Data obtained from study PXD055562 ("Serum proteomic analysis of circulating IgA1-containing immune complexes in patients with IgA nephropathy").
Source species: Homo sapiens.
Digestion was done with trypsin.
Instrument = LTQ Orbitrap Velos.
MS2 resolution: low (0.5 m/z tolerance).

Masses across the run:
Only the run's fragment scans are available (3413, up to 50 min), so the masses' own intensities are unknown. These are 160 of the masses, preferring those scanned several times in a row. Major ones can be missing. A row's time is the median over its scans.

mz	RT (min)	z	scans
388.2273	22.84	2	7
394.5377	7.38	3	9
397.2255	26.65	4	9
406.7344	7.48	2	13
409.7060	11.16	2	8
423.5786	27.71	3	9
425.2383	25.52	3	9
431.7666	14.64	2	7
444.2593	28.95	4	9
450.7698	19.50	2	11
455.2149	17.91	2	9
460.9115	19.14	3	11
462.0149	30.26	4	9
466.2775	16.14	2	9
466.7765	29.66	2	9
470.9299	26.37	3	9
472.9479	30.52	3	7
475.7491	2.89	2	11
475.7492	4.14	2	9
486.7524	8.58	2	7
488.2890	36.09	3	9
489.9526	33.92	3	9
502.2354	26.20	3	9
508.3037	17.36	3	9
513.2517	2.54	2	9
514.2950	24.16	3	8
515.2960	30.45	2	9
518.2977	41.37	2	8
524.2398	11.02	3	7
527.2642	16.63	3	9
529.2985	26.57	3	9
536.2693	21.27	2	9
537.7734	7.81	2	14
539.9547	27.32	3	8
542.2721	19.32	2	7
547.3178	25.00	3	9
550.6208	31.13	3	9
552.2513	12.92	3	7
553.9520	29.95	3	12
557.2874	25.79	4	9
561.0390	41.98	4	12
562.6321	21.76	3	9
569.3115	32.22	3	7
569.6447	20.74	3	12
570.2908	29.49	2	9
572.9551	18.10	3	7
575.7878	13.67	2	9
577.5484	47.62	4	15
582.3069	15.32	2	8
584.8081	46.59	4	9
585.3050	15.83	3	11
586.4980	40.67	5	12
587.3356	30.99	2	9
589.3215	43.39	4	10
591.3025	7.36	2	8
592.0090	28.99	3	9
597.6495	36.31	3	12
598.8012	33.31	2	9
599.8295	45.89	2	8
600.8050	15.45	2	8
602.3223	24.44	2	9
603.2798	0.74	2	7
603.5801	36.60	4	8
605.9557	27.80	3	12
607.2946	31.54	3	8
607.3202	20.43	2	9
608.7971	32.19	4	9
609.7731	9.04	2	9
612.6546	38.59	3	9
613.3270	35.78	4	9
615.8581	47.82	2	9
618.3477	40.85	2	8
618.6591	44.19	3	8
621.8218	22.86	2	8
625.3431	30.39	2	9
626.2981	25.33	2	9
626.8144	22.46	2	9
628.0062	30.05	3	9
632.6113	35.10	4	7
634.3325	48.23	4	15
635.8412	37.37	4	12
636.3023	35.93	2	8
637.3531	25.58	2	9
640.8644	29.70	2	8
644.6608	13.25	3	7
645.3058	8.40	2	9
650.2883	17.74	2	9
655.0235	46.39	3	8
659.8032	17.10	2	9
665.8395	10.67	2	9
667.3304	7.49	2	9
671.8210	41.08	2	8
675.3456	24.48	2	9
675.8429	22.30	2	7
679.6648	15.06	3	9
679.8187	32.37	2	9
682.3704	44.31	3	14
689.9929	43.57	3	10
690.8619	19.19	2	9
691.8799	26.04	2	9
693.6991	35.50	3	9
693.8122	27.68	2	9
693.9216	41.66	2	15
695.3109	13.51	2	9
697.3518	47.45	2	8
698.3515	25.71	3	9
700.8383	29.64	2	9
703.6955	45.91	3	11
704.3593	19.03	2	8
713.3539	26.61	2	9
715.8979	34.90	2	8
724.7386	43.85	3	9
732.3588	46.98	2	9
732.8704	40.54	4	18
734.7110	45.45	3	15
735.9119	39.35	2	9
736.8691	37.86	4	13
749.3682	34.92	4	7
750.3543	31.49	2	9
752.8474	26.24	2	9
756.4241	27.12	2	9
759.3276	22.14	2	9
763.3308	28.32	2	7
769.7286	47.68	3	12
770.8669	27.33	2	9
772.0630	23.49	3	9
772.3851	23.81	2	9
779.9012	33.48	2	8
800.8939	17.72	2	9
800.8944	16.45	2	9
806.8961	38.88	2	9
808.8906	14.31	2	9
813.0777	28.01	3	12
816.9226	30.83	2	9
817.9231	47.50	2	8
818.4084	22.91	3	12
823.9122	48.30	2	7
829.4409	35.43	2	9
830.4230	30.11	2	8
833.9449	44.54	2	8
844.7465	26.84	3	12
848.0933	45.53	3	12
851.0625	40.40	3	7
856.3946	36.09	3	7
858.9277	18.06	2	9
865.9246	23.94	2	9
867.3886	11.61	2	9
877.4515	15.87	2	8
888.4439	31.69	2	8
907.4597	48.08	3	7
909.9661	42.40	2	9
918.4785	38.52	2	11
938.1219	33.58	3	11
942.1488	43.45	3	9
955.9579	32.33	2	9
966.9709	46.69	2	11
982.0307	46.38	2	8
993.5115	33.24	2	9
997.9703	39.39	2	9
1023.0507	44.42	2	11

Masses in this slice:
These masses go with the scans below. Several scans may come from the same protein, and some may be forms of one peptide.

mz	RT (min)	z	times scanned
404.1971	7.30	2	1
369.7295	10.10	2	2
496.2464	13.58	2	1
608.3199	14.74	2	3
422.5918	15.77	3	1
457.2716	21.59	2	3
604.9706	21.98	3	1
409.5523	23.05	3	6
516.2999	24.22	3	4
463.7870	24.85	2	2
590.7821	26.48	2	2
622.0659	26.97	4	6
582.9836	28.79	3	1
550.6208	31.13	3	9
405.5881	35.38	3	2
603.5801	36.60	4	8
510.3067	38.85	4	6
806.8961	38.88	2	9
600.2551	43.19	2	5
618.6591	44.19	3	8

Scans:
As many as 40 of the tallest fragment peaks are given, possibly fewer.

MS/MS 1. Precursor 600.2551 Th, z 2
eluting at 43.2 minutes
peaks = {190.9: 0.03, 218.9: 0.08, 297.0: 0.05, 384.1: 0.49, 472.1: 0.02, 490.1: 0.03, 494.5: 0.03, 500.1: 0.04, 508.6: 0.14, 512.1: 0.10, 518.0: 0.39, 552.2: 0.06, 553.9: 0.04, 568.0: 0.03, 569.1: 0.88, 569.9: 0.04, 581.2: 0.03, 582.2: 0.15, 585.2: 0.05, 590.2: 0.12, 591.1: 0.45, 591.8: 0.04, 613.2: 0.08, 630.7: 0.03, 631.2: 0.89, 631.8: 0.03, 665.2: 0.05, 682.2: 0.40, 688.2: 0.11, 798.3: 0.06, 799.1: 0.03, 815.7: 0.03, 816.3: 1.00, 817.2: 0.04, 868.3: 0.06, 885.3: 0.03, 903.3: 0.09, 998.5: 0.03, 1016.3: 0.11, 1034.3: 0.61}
Hits:
- ESDWLGQSMF (confidence 0.99)
Source protein: Immunoglobulin heavy constant mu (IGHM, P01871)
Identified fragments:
- 297.0: y2 +MF
- 384.1: y3 +S
- 512.1: y4 +Q
- 569.1: y5 +G
- 682.2: y6 +L
- 868.3: y7 +W
- 518.0: b4
- 631.2: b5 +L
- 688.2: b6 +G
- 816.3: b7 +Q
- 903.3: b8 +S
- 1034.3: b9 +M
- 552.2: y5-NH3
- 665.2: y6-NH3
- 500.1: b4-H2O
- 613.2: b5-H2O
- 798.3: b7-H2O
- 885.3: b8-H2O
- 1016.3: b9-H2O
- 490.1: a4
- 591.1: precursor-H2O++
- 569.9: y5 isotope
- 817.2: b7 isotope

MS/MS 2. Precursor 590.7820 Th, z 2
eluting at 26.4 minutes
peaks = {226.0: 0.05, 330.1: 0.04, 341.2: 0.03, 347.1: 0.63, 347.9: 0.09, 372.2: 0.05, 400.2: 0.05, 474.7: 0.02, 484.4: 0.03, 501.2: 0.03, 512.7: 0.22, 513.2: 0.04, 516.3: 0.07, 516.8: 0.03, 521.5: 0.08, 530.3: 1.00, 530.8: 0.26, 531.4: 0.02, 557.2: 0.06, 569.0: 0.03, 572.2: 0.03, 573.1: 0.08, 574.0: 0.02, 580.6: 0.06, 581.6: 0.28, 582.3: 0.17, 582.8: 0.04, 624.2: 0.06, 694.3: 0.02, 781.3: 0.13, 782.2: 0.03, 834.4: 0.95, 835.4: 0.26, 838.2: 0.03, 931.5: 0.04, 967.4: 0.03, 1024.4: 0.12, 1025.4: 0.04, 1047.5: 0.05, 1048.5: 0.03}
Hits:
- GVGWSHPLPQC (confidence 0.99)
Source protein: C4b-binding protein alpha chain (C4BPA, P04003)
Identified fragments:
- 347.1: y3 +PQC
- 557.2: y5 +PL
- 694.3: y6 +H
- 781.3: y7 +S
- 967.4: y8 +W
- 484.4: y8++
- 1024.4: y9 +G
- 512.7: y9++
- 400.2: b4
- 624.2: b6 +SH
- 834.4: b8 +PL
- 931.5: b9 +P
- 530.3: b10++ +Q
- 330.1: y3-NH3
- 372.2: a4
- 581.6: precursor-H2O++
- 782.2: y7 isotope
- 835.4: b8 isotope
- 1025.4: y9 isotope

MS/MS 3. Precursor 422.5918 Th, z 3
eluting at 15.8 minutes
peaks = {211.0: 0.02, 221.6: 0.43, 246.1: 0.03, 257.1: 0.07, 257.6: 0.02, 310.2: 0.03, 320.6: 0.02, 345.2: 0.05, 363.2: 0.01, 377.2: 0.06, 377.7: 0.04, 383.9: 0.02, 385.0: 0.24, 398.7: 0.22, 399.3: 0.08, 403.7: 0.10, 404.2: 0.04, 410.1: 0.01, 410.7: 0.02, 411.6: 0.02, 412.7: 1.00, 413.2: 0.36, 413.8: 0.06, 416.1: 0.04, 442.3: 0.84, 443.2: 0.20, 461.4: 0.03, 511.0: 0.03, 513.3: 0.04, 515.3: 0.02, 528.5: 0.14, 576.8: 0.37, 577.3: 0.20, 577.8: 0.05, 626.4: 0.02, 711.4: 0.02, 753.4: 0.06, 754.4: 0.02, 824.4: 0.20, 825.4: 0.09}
Hits:
- IPVKSDIAPVAR (confidence 0.99)
Source protein: Alpha-2-macroglobulin (A2M, P01023)
Identified fragments:
- 246.1: y2 +AR
- 345.2: y3 +V
- 442.3: y4 +P
- 221.6: y4++
- 513.3: y5 +A
- 626.4: y6 +I
- 528.5: y10++
- 576.8: y11++ +P
- 385.0: y11+++
- 310.2: b3 +IPV
- 320.6: b6++ +KSD
- 753.4: b7 +I
- 377.2: b7++
- 824.4: b8 +A
- 412.7: b8++
- 461.4: b9++ +P
- 511.0: b10++ +V
- 403.7: b8-H2O++
- 443.2: y4 isotope
- 754.4: b7 isotope
- 825.4: b8 isotope

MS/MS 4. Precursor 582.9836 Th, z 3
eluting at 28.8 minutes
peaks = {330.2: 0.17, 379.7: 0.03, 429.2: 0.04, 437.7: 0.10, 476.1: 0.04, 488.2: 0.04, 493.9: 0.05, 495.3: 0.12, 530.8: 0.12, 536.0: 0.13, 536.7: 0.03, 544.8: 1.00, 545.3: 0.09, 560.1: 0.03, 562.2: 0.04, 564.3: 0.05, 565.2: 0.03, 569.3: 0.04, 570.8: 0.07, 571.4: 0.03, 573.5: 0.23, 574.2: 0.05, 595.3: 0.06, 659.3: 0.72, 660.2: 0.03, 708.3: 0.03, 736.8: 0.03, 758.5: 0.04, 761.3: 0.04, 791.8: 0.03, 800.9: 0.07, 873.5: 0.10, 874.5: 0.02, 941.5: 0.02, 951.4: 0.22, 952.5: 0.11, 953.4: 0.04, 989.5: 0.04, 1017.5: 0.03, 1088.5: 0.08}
Hits:
- NLHGPEILDVPSTVQK (confidence 0.90)
Source protein: Fibronectin (FN1, P02751)
Identified fragments:
- 562.2: y5
- 659.3: y6 +P
- 330.2: y6++
- 758.5: y7 +V
- 379.7: y7++
- 873.5: y8 +D
- 493.9: y9++ +L
- 761.3: b7
- 989.5: b9 +LD
- 495.3: b9++
- 1088.5: b10 +V
- 544.8: b10++
- 736.8: b14++
- 800.9: b15++ +Q
- 536.0: b10-H2O++
- 437.7: b8++ or y8++
- 660.2: y6 isotope

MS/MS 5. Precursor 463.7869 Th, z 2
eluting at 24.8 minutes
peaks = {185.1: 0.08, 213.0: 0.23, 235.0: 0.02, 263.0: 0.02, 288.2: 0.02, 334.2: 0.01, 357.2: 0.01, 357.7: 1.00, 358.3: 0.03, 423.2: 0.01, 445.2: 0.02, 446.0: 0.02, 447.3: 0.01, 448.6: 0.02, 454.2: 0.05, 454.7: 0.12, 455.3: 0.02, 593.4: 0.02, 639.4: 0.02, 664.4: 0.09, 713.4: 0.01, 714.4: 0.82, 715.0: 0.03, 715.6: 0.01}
Hits:
- IVPLTDLR (confidence 0.60)
Source protein: Apolipoprotein B-100 (APOB, P04114), if the peptide is right
Identified fragments:
- 288.2: y2 +LR
- 714.4: y6
- 357.7: y6++
- 213.0: b2 +IV
- 639.4: b6
- 185.1: a2
- 454.7: precursor-H2O++

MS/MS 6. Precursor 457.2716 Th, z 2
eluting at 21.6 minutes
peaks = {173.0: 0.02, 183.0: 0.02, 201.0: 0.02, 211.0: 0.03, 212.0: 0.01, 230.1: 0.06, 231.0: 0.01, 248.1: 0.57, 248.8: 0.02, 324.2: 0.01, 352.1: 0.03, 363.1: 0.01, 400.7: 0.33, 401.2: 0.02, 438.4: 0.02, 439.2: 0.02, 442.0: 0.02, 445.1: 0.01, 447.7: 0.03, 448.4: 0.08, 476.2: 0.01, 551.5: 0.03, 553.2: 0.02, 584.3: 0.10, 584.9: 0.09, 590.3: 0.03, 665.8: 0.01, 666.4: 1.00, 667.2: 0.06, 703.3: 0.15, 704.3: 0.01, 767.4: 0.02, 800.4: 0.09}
Hits:
- LPLNLDTK (confidence 0.99)
Source protein: Vitamin K-dependent protein S (PROS1, P07225)
Identified fragments:
- 248.1: y2 +TK
- 590.3: y5 +NLD
- 703.3: y6 +L
- 352.1: y6++
- 800.4: y7 +P
- 400.7: y7++
- 211.0: b2 +LP
- 551.5: b5 +LNL
- 666.4: b6 +D
- 767.4: b7 +T
- 230.1: y2-H2O
- 448.4: precursor-H2O++
- 667.2: b6 isotope
- 704.3: y6 isotope

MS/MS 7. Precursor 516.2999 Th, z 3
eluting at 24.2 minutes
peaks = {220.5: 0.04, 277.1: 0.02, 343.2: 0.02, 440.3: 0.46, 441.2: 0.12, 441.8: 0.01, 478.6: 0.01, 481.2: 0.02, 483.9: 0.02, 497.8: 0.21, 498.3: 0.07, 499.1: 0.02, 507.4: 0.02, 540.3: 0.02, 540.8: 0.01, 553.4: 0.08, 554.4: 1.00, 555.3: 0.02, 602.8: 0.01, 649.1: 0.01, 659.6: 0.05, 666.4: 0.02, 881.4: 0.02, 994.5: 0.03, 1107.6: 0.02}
Hits:
- ILPDTQRHVKSPR (confidence 0.30)
- TGPALLSVRKFTEK (confidence 0.25)
More than one peptide fits the precursor and some of the fragments.
Source protein: Protocadherin alpha-C2 (PCDHAC2, Q9Y5I4), if the peptide is right
Identified fragments, assuming the first:
- 440.3: y7++
- 554.4: y9++ +TQ
- 540.3: b5

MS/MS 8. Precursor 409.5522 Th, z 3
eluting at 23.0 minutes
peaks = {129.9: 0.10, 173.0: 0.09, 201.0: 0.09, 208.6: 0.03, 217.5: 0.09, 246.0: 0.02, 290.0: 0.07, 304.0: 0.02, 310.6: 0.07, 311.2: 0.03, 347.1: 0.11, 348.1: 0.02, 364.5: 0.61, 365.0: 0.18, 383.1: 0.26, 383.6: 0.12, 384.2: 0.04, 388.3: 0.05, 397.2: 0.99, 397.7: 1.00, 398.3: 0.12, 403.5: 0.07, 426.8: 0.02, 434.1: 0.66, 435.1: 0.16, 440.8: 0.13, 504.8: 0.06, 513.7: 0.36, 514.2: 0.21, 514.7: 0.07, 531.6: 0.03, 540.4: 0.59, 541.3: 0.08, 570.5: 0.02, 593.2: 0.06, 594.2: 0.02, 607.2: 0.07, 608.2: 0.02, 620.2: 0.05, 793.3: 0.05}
Hits:
- SLKDYWSTVK (confidence 0.99)
Source protein: Apolipoprotein C-III (APOC3, P02656)
Identified fragments:
- 246.0: y2 +VK
- 347.1: y3 +T
- 434.1: y4 +S
- 217.5: y4++
- 620.2: y5 +W
- 310.6: y5++
- 513.7: y8++ +KDY
- 570.5: y9++ +L
- 201.0: b2 +SL
- 607.2: b5 +KDY
- 304.0: b5++
- 793.3: b6 +W
- 397.2: b6++
- 540.4: b9++ +STV
- 129.9: y1-NH3
- 383.1: y6-H2O++
- 173.0: a2
- 440.8: b7++ or y7-H2O++
- 403.5: precursor-H2O+++
- 435.1: y4 isotope
- 608.2: b5 isotope

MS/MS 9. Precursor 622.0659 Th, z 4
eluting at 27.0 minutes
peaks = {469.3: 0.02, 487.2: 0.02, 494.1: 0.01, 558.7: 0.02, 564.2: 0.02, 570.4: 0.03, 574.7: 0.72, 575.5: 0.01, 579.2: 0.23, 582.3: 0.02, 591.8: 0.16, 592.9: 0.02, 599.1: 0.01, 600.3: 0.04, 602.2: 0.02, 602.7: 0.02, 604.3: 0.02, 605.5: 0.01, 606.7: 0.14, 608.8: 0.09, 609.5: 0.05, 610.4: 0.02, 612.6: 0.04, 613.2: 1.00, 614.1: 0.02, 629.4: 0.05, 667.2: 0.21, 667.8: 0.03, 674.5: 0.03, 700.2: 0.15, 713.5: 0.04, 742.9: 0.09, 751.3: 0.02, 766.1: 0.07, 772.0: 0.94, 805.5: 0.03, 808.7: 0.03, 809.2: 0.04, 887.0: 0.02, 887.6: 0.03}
Hits:
- ATSQVLLPSKDVMQGTDEHVVCK (confidence 0.90)
Source protein: Immunoglobulin heavy constant mu (IGHM, P01871)
Identified fragments:
- 591.8: y16+++
- 667.2: y18+++ +LL
- 700.2: y19+++ +V
- 742.9: y20+++ +Q
- 772.0: y21+++ +S
- 600.3: b6
- 713.5: b7 +L
- 582.3: b6-H2O

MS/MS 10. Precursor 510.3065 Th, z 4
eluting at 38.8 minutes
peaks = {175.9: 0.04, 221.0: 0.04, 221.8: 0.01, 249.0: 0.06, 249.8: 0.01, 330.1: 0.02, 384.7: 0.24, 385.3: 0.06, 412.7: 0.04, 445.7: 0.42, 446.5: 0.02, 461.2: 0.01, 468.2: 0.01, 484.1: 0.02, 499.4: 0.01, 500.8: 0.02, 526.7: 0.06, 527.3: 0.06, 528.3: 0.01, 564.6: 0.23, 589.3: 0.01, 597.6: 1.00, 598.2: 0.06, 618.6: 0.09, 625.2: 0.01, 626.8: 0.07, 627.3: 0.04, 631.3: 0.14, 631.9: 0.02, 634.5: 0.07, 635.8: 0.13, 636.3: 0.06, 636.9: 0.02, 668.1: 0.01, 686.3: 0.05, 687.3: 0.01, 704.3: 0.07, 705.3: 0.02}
Hits:
- FTVLQDVPVRDLKPAIVK (confidence 0.99)
Source protein: Alpha-2-macroglobulin (A2M, P01023)
Identified fragments:
- 527.3: y5
- 384.7: y7++ +LK
- 618.6: y11++
- 445.7: y12+++ +V
- 564.6: y15+++ +LQD
- 597.6: y16+++ +V
- 249.0: b2 +FT
- 704.3: b6
- 635.8: b11++
- 330.1: b3-H2O
- 686.3: b6-H2O
- 626.8: b11-H2O++
- 221.0: a2
- 631.3: y17+++ or b17+++
- 528.3: y5 isotope
- 687.3: b6-H2O isotope
- 705.3: b6 isotope

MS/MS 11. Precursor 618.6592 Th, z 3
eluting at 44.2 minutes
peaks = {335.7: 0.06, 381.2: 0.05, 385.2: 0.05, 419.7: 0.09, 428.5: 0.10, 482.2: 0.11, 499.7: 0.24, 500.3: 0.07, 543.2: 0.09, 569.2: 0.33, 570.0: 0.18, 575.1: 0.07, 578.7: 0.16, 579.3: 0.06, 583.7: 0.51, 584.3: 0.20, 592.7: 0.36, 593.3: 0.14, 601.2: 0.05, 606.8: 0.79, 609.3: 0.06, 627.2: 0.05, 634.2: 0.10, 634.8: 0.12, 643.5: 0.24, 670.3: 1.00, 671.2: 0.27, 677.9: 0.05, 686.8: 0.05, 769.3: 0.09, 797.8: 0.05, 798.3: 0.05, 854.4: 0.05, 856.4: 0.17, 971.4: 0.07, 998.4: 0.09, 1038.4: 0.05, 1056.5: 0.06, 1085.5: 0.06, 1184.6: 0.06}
Hits:
- LKLLDNWDSVTSTFSK (confidence 0.99)
Source protein: Apolipoprotein A-I (APOA1, P02647)
Identified fragments:
- 381.2: y3 +FSK
- 482.2: y4 +T
- 569.2: y5 +S
- 670.3: y6 +T
- 335.7: y6++
- 769.3: y7 +V
- 385.2: y7++
- 856.4: y8 +S
- 428.5: y8++
- 971.4: y9 +D
- 579.3: y10++ +W
- 998.4: b8
- 499.7: b8++
- 1085.5: b9 +S
- 543.2: b9++
- 1184.6: b10 +V
- 592.7: b10++
- 643.5: b11++ +T
- 686.8: b12++ +S
- 854.4: b15++ +TFS
- 419.7: y8-H2O++
- 627.2: y11-H2O++
- 797.8: y14-H2O++
- 583.7: b10-H2O++
- 634.2: b11-H2O++
- 677.9: b12-H2O++
- 671.2: y6 isotope

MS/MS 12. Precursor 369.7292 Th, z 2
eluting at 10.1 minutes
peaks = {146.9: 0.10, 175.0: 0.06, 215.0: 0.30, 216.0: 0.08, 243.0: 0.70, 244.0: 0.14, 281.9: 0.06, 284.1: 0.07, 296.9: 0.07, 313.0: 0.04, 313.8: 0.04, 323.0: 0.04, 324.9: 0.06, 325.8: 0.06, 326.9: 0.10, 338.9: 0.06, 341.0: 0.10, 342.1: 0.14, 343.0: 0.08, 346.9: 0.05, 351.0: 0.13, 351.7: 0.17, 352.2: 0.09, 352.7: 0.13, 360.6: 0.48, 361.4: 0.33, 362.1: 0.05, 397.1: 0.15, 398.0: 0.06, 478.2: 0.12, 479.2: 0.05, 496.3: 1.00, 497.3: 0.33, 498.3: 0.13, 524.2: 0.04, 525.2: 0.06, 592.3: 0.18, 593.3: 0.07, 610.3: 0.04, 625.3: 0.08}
Hits: no peptide assigned

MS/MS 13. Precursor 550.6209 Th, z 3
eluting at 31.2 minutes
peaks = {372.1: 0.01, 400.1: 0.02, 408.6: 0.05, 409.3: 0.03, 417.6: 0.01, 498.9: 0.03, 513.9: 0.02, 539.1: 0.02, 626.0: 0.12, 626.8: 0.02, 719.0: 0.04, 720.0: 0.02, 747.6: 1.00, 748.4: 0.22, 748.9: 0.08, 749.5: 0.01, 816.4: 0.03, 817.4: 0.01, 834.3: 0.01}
Relative to scan 2, this peptide measures about 469.29 Da heavier. Shared peaks include scan 2's b4 and b8. Moved by the same mass, divided by the ion's charge: scan 2's y8++ to 719.0 (y12++ here), y9++ to 747.6 (y13++ here).
Hits:
- GVGWSHPLPQCEIVK (confidence 0.90)
Source protein: C4b-binding protein alpha chain (C4BPA, P04003)
Identified fragments:
- 513.9: y9++
- 626.0: y11++ +SH
- 719.0: y12++ +W
- 747.6: y13++ +G
- 498.9: y13+++
- 400.1: b4
- 834.3: b8

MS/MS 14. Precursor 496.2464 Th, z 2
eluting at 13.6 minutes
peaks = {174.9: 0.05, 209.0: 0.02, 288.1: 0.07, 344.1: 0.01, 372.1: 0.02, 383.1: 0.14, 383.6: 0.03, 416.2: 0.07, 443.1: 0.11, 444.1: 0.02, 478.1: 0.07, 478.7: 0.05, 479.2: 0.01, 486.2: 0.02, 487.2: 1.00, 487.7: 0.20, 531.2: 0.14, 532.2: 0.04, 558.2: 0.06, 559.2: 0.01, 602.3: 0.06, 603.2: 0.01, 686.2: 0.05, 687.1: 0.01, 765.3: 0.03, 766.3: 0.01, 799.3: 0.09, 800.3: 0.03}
Hits:
- EPYADQLR (confidence 0.99)
Source protein: Apolipoprotein A-IV (APOA4, P06727)
Identified fragments:
- 174.9: y1 +R
- 288.1: y2 +L
- 416.2: y3 +Q
- 531.2: y4 +D
- 602.3: y5 +A
- 765.3: y6 +Y
- 383.1: y6++
- 209.0: b2-H2O
- 372.1: b3-H2O
- 443.1: b4-H2O
- 558.2: b5-H2O
- 686.2: b6-H2O
- 799.3: b7-H2O
- 487.2: precursor-H2O++
- 444.1: b4-H2O isotope
- 532.2: y4 isotope
- 603.2: y5 isotope
- 766.3: y6 isotope

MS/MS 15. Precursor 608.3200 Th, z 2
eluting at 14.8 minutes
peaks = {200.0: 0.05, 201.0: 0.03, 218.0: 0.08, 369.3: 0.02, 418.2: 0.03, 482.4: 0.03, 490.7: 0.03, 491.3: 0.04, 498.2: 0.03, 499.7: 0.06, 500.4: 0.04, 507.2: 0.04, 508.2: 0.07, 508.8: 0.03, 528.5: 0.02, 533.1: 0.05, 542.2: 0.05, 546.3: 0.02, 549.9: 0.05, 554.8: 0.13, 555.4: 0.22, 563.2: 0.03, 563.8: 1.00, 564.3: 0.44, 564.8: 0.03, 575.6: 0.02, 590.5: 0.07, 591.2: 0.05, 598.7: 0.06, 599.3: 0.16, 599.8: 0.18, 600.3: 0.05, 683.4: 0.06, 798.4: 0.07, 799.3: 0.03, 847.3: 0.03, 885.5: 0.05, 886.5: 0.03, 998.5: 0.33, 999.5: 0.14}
Hits:
- VLRENADSLQA (confidence 0.99)
Source protein: Apolipoprotein A-IV (APOA4, P06727)
Identified fragments:
- 218.0: y2 +QA
- 418.2: y4 +SL
- 533.1: y5 +D
- 847.3: y8 +ENA
- 369.3: b3 +VLR
- 498.2: b4 +E
- 683.4: b6 +NA
- 798.4: b7 +D
- 885.5: b8 +S
- 998.5: b9 +L
- 563.8: b10++ +Q
- 200.0: y2-H2O
- 554.8: b10-H2O++
- 599.3: precursor-H2O++
- 799.3: b7 isotope
- 886.5: b8 isotope
- 999.5: b9 isotope

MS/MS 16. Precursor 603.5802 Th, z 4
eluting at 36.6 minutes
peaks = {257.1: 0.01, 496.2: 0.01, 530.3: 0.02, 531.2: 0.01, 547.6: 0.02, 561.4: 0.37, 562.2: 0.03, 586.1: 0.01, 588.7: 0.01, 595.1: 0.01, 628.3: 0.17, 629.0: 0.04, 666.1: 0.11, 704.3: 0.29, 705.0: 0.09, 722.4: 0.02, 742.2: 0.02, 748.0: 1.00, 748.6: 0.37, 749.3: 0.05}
Hits:
- AVMDINKPGPLFKPENGLLETK (confidence 0.65)
Source protein: Vitamin K-dependent protein S (PROS1, P07225), if the peptide is right
Identified fragments:
- 547.6: y15+++
- 628.3: y17+++ +NK
- 666.1: y18+++ +I
- 704.3: y19+++ +D
- 748.0: y20+++ +M

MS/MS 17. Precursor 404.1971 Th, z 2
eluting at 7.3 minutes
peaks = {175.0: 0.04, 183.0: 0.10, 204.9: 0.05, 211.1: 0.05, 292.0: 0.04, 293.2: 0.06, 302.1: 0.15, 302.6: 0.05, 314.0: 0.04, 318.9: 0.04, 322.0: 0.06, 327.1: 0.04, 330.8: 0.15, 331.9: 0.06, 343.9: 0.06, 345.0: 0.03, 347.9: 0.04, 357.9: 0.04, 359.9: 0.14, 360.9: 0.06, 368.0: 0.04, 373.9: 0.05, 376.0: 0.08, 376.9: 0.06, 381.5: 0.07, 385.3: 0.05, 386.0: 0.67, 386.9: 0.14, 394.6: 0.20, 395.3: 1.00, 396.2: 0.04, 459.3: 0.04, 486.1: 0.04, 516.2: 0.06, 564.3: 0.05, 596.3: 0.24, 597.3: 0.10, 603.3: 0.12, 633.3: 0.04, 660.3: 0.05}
Hits:
- FGSGHFR (confidence 0.99)
Source protein: Fibronectin (FN1, P02751)
Identified fragments:
- 175.0: y1 +R
- 459.3: y3 +HF
- 516.2: y4 +G
- 603.3: y5 +S
- 302.1: y5++
- 660.3: y6 +G
- 330.8: y6++
- 204.9: b2 +FG
- 292.0: b3 +S
- 486.1: b5 +GH
- 633.3: b6 +F
- 395.3: precursor-H2O++

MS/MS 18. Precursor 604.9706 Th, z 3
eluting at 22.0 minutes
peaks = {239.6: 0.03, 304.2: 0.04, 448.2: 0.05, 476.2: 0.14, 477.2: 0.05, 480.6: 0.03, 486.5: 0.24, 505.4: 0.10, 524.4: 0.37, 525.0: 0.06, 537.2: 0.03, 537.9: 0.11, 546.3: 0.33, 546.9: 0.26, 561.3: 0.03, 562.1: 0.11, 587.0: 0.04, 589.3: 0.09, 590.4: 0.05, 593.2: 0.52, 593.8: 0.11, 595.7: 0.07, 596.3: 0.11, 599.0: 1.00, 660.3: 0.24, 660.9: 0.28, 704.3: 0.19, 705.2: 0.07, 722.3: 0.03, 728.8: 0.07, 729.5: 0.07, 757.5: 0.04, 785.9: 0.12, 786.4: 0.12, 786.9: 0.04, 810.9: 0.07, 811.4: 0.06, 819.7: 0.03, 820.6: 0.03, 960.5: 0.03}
Hits:
- ELGGHLDQQVEEFRR (confidence 0.99)
Source protein: Apolipoprotein A-IV (APOA4, P06727)
Identified fragments:
- 546.3: y8++
- 660.3: y10++ +LD
- 728.8: y11++ +H
- 486.5: y11+++
- 757.5: y12++ +G
- 505.4: y12+++
- 786.4: y13++ +G
- 524.4: y13+++
- 562.1: y14+++ +L
- 722.3: b7
- 476.2: b5-H2O
- 704.3: b7-H2O
- 960.5: b9-H2O
- 810.9: b14-H2O++
- 589.3: b6-H2O or y4-H2O
- 599.0: precursor-H2O+++
- 477.2: b5-H2O isotope
- 705.2: b7-H2O isotope

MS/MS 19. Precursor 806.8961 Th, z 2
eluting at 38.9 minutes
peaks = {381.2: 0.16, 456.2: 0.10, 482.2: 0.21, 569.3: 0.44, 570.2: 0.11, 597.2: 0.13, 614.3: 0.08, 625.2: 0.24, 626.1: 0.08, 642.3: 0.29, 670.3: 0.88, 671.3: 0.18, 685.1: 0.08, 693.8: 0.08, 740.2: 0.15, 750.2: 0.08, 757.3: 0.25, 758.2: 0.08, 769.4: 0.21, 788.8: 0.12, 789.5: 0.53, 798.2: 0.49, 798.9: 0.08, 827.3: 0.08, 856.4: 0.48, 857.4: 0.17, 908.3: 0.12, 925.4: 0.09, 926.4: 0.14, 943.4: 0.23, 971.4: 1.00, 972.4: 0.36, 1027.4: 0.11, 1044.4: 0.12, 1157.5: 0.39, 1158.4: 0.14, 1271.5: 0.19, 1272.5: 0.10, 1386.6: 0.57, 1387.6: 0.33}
Compared with scan 11, this peptide measures about 241.18 Da lighter. Recurring here: that scan's y3, y4, y5, y6, y7, y8 and y9. Shifted by that mass: that scan's b8 to 757.3 (b6 here), b10 to 943.4 (b8 here).
Hits:
- LLDNWDSVTSTFSK (confidence 0.99)
Source protein: Apolipoprotein A-I (APOA1, P02647)
Identified fragments:
- 381.2: y3 +FSK
- 482.2: y4 +T
- 569.3: y5 +S
- 670.3: y6 +T
- 769.4: y7 +V
- 856.4: y8 +S
- 971.4: y9 +D
- 1157.5: y10 +W
- 1271.5: y11 +N
- 1386.6: y12 +D
- 693.8: y12++
- 750.2: y13++ +L
- 456.2: b4
- 642.3: b5 +W
- 757.3: b6 +D
- 943.4: b8 +SV
- 1044.4: b9 +T
- 625.2: b5-NH3
- 740.2: b6-NH3
- 827.3: b7-NH3
- 925.4: b8-H2O
- 926.4: b8-NH3
- 1027.4: b9-NH3
- 614.3: a5
- 798.2: precursor-H2O++
- 798.9: precursor-NH3++
- 570.2: y5 isotope
- 626.1: b5-NH3 isotope
- 671.3: y6 isotope
- 758.2: b6 isotope
- 857.4: y8 isotope
- 972.4: y9 isotope
- 1158.4: y10 isotope
- 1272.5: y11 isotope
- 1387.6: y12 isotope

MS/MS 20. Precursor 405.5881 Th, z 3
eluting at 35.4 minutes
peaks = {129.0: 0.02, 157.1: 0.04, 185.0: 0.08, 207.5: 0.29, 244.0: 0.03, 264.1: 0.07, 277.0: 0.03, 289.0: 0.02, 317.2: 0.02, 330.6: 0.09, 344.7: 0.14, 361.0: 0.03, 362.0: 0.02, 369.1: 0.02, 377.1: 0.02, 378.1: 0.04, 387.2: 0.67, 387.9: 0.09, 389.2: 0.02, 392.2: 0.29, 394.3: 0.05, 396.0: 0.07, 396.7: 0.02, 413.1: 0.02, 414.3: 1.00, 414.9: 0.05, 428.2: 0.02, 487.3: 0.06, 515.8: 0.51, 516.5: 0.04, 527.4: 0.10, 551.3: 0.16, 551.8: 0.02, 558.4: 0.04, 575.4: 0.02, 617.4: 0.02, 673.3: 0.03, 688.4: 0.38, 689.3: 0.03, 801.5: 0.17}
Hits:
- LADKFIIPGLK (confidence 0.99)
Source protein: Apolipoprotein B-100 (APOB, P04114)
Identified fragments:
- 317.2: y3 +GLK
- 414.3: y4 +P
- 207.5: y4++
- 527.4: y5 +I
- 264.1: y5++
- 394.3: y7++ +FI
- 515.8: y9++ +DK
- 551.3: y10++ +A
- 185.0: b2 +LA
- 428.2: b4 +DK
- 575.4: b5 +F
- 688.4: b6 +I
- 344.7: b6++
- 801.5: b7 +I
- 392.2: b7-H2O++
- 157.1: a2
- 689.3: b6 isotope

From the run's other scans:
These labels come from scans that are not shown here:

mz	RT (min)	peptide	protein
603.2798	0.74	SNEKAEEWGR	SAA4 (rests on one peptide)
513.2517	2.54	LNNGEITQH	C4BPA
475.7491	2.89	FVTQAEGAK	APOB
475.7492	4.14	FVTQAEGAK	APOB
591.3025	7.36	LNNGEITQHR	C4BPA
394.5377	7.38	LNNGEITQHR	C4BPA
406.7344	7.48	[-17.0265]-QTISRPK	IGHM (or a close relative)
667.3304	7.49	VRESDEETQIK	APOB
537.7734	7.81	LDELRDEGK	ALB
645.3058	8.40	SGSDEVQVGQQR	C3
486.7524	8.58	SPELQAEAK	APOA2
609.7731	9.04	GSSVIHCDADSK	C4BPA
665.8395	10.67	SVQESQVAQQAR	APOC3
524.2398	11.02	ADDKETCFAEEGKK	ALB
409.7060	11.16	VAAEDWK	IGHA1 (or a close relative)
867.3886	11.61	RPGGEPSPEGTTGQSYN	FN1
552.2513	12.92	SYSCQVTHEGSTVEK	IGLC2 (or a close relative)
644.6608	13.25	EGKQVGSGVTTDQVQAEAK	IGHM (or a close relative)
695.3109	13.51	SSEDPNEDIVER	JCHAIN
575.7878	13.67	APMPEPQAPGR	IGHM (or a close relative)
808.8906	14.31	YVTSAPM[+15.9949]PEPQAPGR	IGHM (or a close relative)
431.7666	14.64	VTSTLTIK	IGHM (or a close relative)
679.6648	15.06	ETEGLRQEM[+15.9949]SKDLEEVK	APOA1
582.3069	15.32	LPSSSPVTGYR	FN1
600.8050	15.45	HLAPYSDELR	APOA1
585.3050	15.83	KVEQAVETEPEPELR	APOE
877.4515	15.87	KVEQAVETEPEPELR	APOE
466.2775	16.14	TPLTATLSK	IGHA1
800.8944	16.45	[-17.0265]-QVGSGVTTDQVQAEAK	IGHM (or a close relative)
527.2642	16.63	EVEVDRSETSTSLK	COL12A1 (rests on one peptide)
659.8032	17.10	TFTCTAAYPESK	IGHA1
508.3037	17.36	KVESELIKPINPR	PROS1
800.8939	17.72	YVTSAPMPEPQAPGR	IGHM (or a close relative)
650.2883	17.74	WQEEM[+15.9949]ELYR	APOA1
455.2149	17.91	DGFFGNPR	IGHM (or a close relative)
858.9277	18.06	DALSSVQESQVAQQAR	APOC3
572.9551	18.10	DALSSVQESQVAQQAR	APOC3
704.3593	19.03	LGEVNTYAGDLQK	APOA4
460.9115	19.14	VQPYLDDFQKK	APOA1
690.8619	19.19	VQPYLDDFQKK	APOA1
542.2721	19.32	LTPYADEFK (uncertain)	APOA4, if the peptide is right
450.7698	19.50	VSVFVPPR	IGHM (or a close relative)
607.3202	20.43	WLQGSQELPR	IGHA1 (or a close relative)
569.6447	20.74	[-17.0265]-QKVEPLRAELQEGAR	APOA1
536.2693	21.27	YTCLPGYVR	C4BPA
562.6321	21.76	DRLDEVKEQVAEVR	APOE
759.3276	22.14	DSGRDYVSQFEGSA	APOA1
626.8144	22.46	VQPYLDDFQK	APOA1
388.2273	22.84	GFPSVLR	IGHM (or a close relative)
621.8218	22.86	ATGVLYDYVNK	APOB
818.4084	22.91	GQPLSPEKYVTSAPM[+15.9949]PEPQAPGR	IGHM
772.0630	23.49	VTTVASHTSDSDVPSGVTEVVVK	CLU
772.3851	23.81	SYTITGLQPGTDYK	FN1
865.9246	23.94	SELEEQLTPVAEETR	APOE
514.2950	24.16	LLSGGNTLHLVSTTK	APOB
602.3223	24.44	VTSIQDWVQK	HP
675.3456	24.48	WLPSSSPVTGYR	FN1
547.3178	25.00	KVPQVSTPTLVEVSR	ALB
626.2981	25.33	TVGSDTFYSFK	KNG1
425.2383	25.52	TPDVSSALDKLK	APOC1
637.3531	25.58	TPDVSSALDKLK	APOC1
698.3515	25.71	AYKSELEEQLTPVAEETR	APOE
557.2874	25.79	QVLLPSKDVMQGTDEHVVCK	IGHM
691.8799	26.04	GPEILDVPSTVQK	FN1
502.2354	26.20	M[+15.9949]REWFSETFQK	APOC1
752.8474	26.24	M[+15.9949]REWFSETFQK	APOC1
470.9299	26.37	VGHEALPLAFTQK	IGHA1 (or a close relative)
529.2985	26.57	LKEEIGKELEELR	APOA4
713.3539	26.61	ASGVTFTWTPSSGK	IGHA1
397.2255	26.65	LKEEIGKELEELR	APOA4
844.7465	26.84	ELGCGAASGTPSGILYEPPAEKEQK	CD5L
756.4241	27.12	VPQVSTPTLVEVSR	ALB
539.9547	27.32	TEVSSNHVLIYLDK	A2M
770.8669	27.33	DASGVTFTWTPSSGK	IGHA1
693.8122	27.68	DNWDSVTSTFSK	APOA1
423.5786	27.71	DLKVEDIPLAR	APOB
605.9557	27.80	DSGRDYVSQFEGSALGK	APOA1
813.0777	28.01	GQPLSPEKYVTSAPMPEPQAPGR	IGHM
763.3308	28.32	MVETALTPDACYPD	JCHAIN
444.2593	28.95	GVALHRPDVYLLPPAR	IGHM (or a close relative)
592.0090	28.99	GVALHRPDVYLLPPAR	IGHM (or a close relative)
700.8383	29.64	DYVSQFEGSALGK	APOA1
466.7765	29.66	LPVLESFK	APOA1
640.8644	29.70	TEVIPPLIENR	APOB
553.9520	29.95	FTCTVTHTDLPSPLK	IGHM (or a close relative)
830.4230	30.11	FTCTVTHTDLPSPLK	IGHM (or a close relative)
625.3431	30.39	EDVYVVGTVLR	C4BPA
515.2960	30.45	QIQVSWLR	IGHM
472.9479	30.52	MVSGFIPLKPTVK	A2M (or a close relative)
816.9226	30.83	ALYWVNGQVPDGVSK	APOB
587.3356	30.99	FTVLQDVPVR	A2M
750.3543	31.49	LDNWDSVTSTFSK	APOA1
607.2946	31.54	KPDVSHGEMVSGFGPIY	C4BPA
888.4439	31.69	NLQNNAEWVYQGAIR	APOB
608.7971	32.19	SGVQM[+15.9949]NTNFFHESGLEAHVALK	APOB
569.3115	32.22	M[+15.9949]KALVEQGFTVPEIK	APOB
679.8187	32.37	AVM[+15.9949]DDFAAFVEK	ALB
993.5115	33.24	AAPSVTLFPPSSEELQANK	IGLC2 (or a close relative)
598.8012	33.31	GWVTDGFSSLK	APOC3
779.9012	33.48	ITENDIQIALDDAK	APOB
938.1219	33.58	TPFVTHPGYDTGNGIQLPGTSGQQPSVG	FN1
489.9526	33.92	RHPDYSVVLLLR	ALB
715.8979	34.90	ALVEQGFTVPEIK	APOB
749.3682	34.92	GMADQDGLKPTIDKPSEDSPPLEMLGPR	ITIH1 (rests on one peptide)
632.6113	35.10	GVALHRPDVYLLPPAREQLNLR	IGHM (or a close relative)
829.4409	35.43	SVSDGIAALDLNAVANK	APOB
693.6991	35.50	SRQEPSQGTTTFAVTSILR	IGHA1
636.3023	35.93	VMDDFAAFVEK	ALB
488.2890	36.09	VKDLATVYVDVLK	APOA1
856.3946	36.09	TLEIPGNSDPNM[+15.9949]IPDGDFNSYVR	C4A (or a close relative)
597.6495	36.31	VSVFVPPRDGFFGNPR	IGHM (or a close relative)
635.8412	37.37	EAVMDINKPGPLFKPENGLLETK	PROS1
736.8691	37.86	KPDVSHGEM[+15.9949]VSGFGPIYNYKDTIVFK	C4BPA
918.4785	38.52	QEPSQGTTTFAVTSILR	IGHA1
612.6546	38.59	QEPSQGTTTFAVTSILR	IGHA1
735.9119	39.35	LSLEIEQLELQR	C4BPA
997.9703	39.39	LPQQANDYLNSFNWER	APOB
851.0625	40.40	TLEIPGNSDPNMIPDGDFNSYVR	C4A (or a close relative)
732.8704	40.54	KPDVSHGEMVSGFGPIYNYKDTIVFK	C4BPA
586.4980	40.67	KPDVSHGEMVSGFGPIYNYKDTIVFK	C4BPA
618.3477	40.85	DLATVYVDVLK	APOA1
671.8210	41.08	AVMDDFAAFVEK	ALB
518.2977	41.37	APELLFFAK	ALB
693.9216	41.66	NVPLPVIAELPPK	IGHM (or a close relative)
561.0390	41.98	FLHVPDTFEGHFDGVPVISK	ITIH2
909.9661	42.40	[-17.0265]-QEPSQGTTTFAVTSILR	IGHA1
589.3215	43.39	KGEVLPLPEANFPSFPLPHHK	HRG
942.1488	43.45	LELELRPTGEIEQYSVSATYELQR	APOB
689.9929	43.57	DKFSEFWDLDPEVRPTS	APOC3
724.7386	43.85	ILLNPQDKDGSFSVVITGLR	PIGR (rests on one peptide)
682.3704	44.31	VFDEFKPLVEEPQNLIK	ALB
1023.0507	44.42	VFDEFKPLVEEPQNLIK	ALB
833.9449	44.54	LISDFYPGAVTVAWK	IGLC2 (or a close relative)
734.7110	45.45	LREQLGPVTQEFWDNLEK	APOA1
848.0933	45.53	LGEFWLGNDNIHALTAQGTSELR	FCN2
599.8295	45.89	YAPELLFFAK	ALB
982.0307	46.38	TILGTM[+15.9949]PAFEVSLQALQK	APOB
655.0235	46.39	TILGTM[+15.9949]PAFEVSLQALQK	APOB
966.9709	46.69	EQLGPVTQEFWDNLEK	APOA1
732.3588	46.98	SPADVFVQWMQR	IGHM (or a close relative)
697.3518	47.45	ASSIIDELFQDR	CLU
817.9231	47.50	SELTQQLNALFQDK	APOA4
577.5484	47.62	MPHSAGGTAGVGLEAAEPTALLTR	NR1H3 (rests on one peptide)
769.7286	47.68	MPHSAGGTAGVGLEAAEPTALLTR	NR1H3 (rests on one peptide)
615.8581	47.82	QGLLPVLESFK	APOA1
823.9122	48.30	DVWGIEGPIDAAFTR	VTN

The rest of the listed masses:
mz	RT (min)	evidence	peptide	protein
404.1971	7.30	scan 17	FGSGHFR	FN1
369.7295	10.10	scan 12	unlabelled	-
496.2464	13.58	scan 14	EPYADQLR	APOA4
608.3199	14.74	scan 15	VLRENADSLQA	APOA4
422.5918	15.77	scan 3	IPVKSDIAPVAR	A2M
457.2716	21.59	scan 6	LPLNLDTK	PROS1
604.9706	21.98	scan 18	ELGGHLDQQVEEFRR	APOA4
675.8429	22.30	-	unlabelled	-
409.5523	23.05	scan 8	SLKDYWSTVK	APOC3
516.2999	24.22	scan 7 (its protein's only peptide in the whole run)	ILPDTQRHVKSPR (only a guess)	PCDHAC2, if the peptide is right (rests on one peptide)
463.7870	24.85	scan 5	IVPLTDLR (uncertain)	APOB, if the peptide is right
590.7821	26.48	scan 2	GVGWSHPLPQC	C4BPA
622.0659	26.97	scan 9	ATSQVLLPSKDVMQGTDEHVVCK	IGHM
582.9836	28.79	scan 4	NLHGPEILDVPSTVQK	FN1
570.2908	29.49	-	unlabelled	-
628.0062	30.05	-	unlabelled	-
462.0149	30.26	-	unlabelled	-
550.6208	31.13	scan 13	GVGWSHPLPQCEIVK	C4BPA
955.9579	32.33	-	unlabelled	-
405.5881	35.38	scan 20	LADKFIIPGLK	APOB
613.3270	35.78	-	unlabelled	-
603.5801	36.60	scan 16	AVMDINKPGPLFKPENGLLETK (uncertain)	PROS1, if the peptide is right
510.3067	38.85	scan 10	FTVLQDVPVRDLKPAIVK	A2M
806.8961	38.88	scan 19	LLDNWDSVTSTFSK	APOA1
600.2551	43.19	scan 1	ESDWLGQSMF	IGHM
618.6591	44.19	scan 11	LKLLDNWDSVTSTFSK	APOA1
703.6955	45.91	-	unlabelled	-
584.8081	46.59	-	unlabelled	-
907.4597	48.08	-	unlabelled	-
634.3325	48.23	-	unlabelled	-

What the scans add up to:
- Scans 1 and 9: 2 peptides of Immunoglobulin heavy constant mu (IGHM, P01871). These scans cover residues 67-89 and 186-195 of its 474 residues.
- Scans 2 and 13: 2 peptides of C4b-binding protein alpha chain (C4BPA, P04003). These scans cover residues 160-174 of its 597 residues.
- Scans 3 and 10: 2 peptides of Alpha-2-macroglobulin (A2M, P01023). These scans cover residues 528-539 and 1431-1448 of its 1474 residues.
- Scans 4 and 17: 2 peptides of Fibronectin (FN1, P02751). These scans cover residues 2095-2110 and 2329-2335 of its 2477 residues.
- Scans 11 and 19: 2 peptides of Apolipoprotein A-I (APOA1, P02647). These scans cover residues 68-83 of its 267 residues.
- Scans 14, 15 and 18: 3 peptides of Apolipoprotein A-IV (APOA4, P06727). These scans cover residues 136-143, 167-177 and 291-305 of its 396 residues.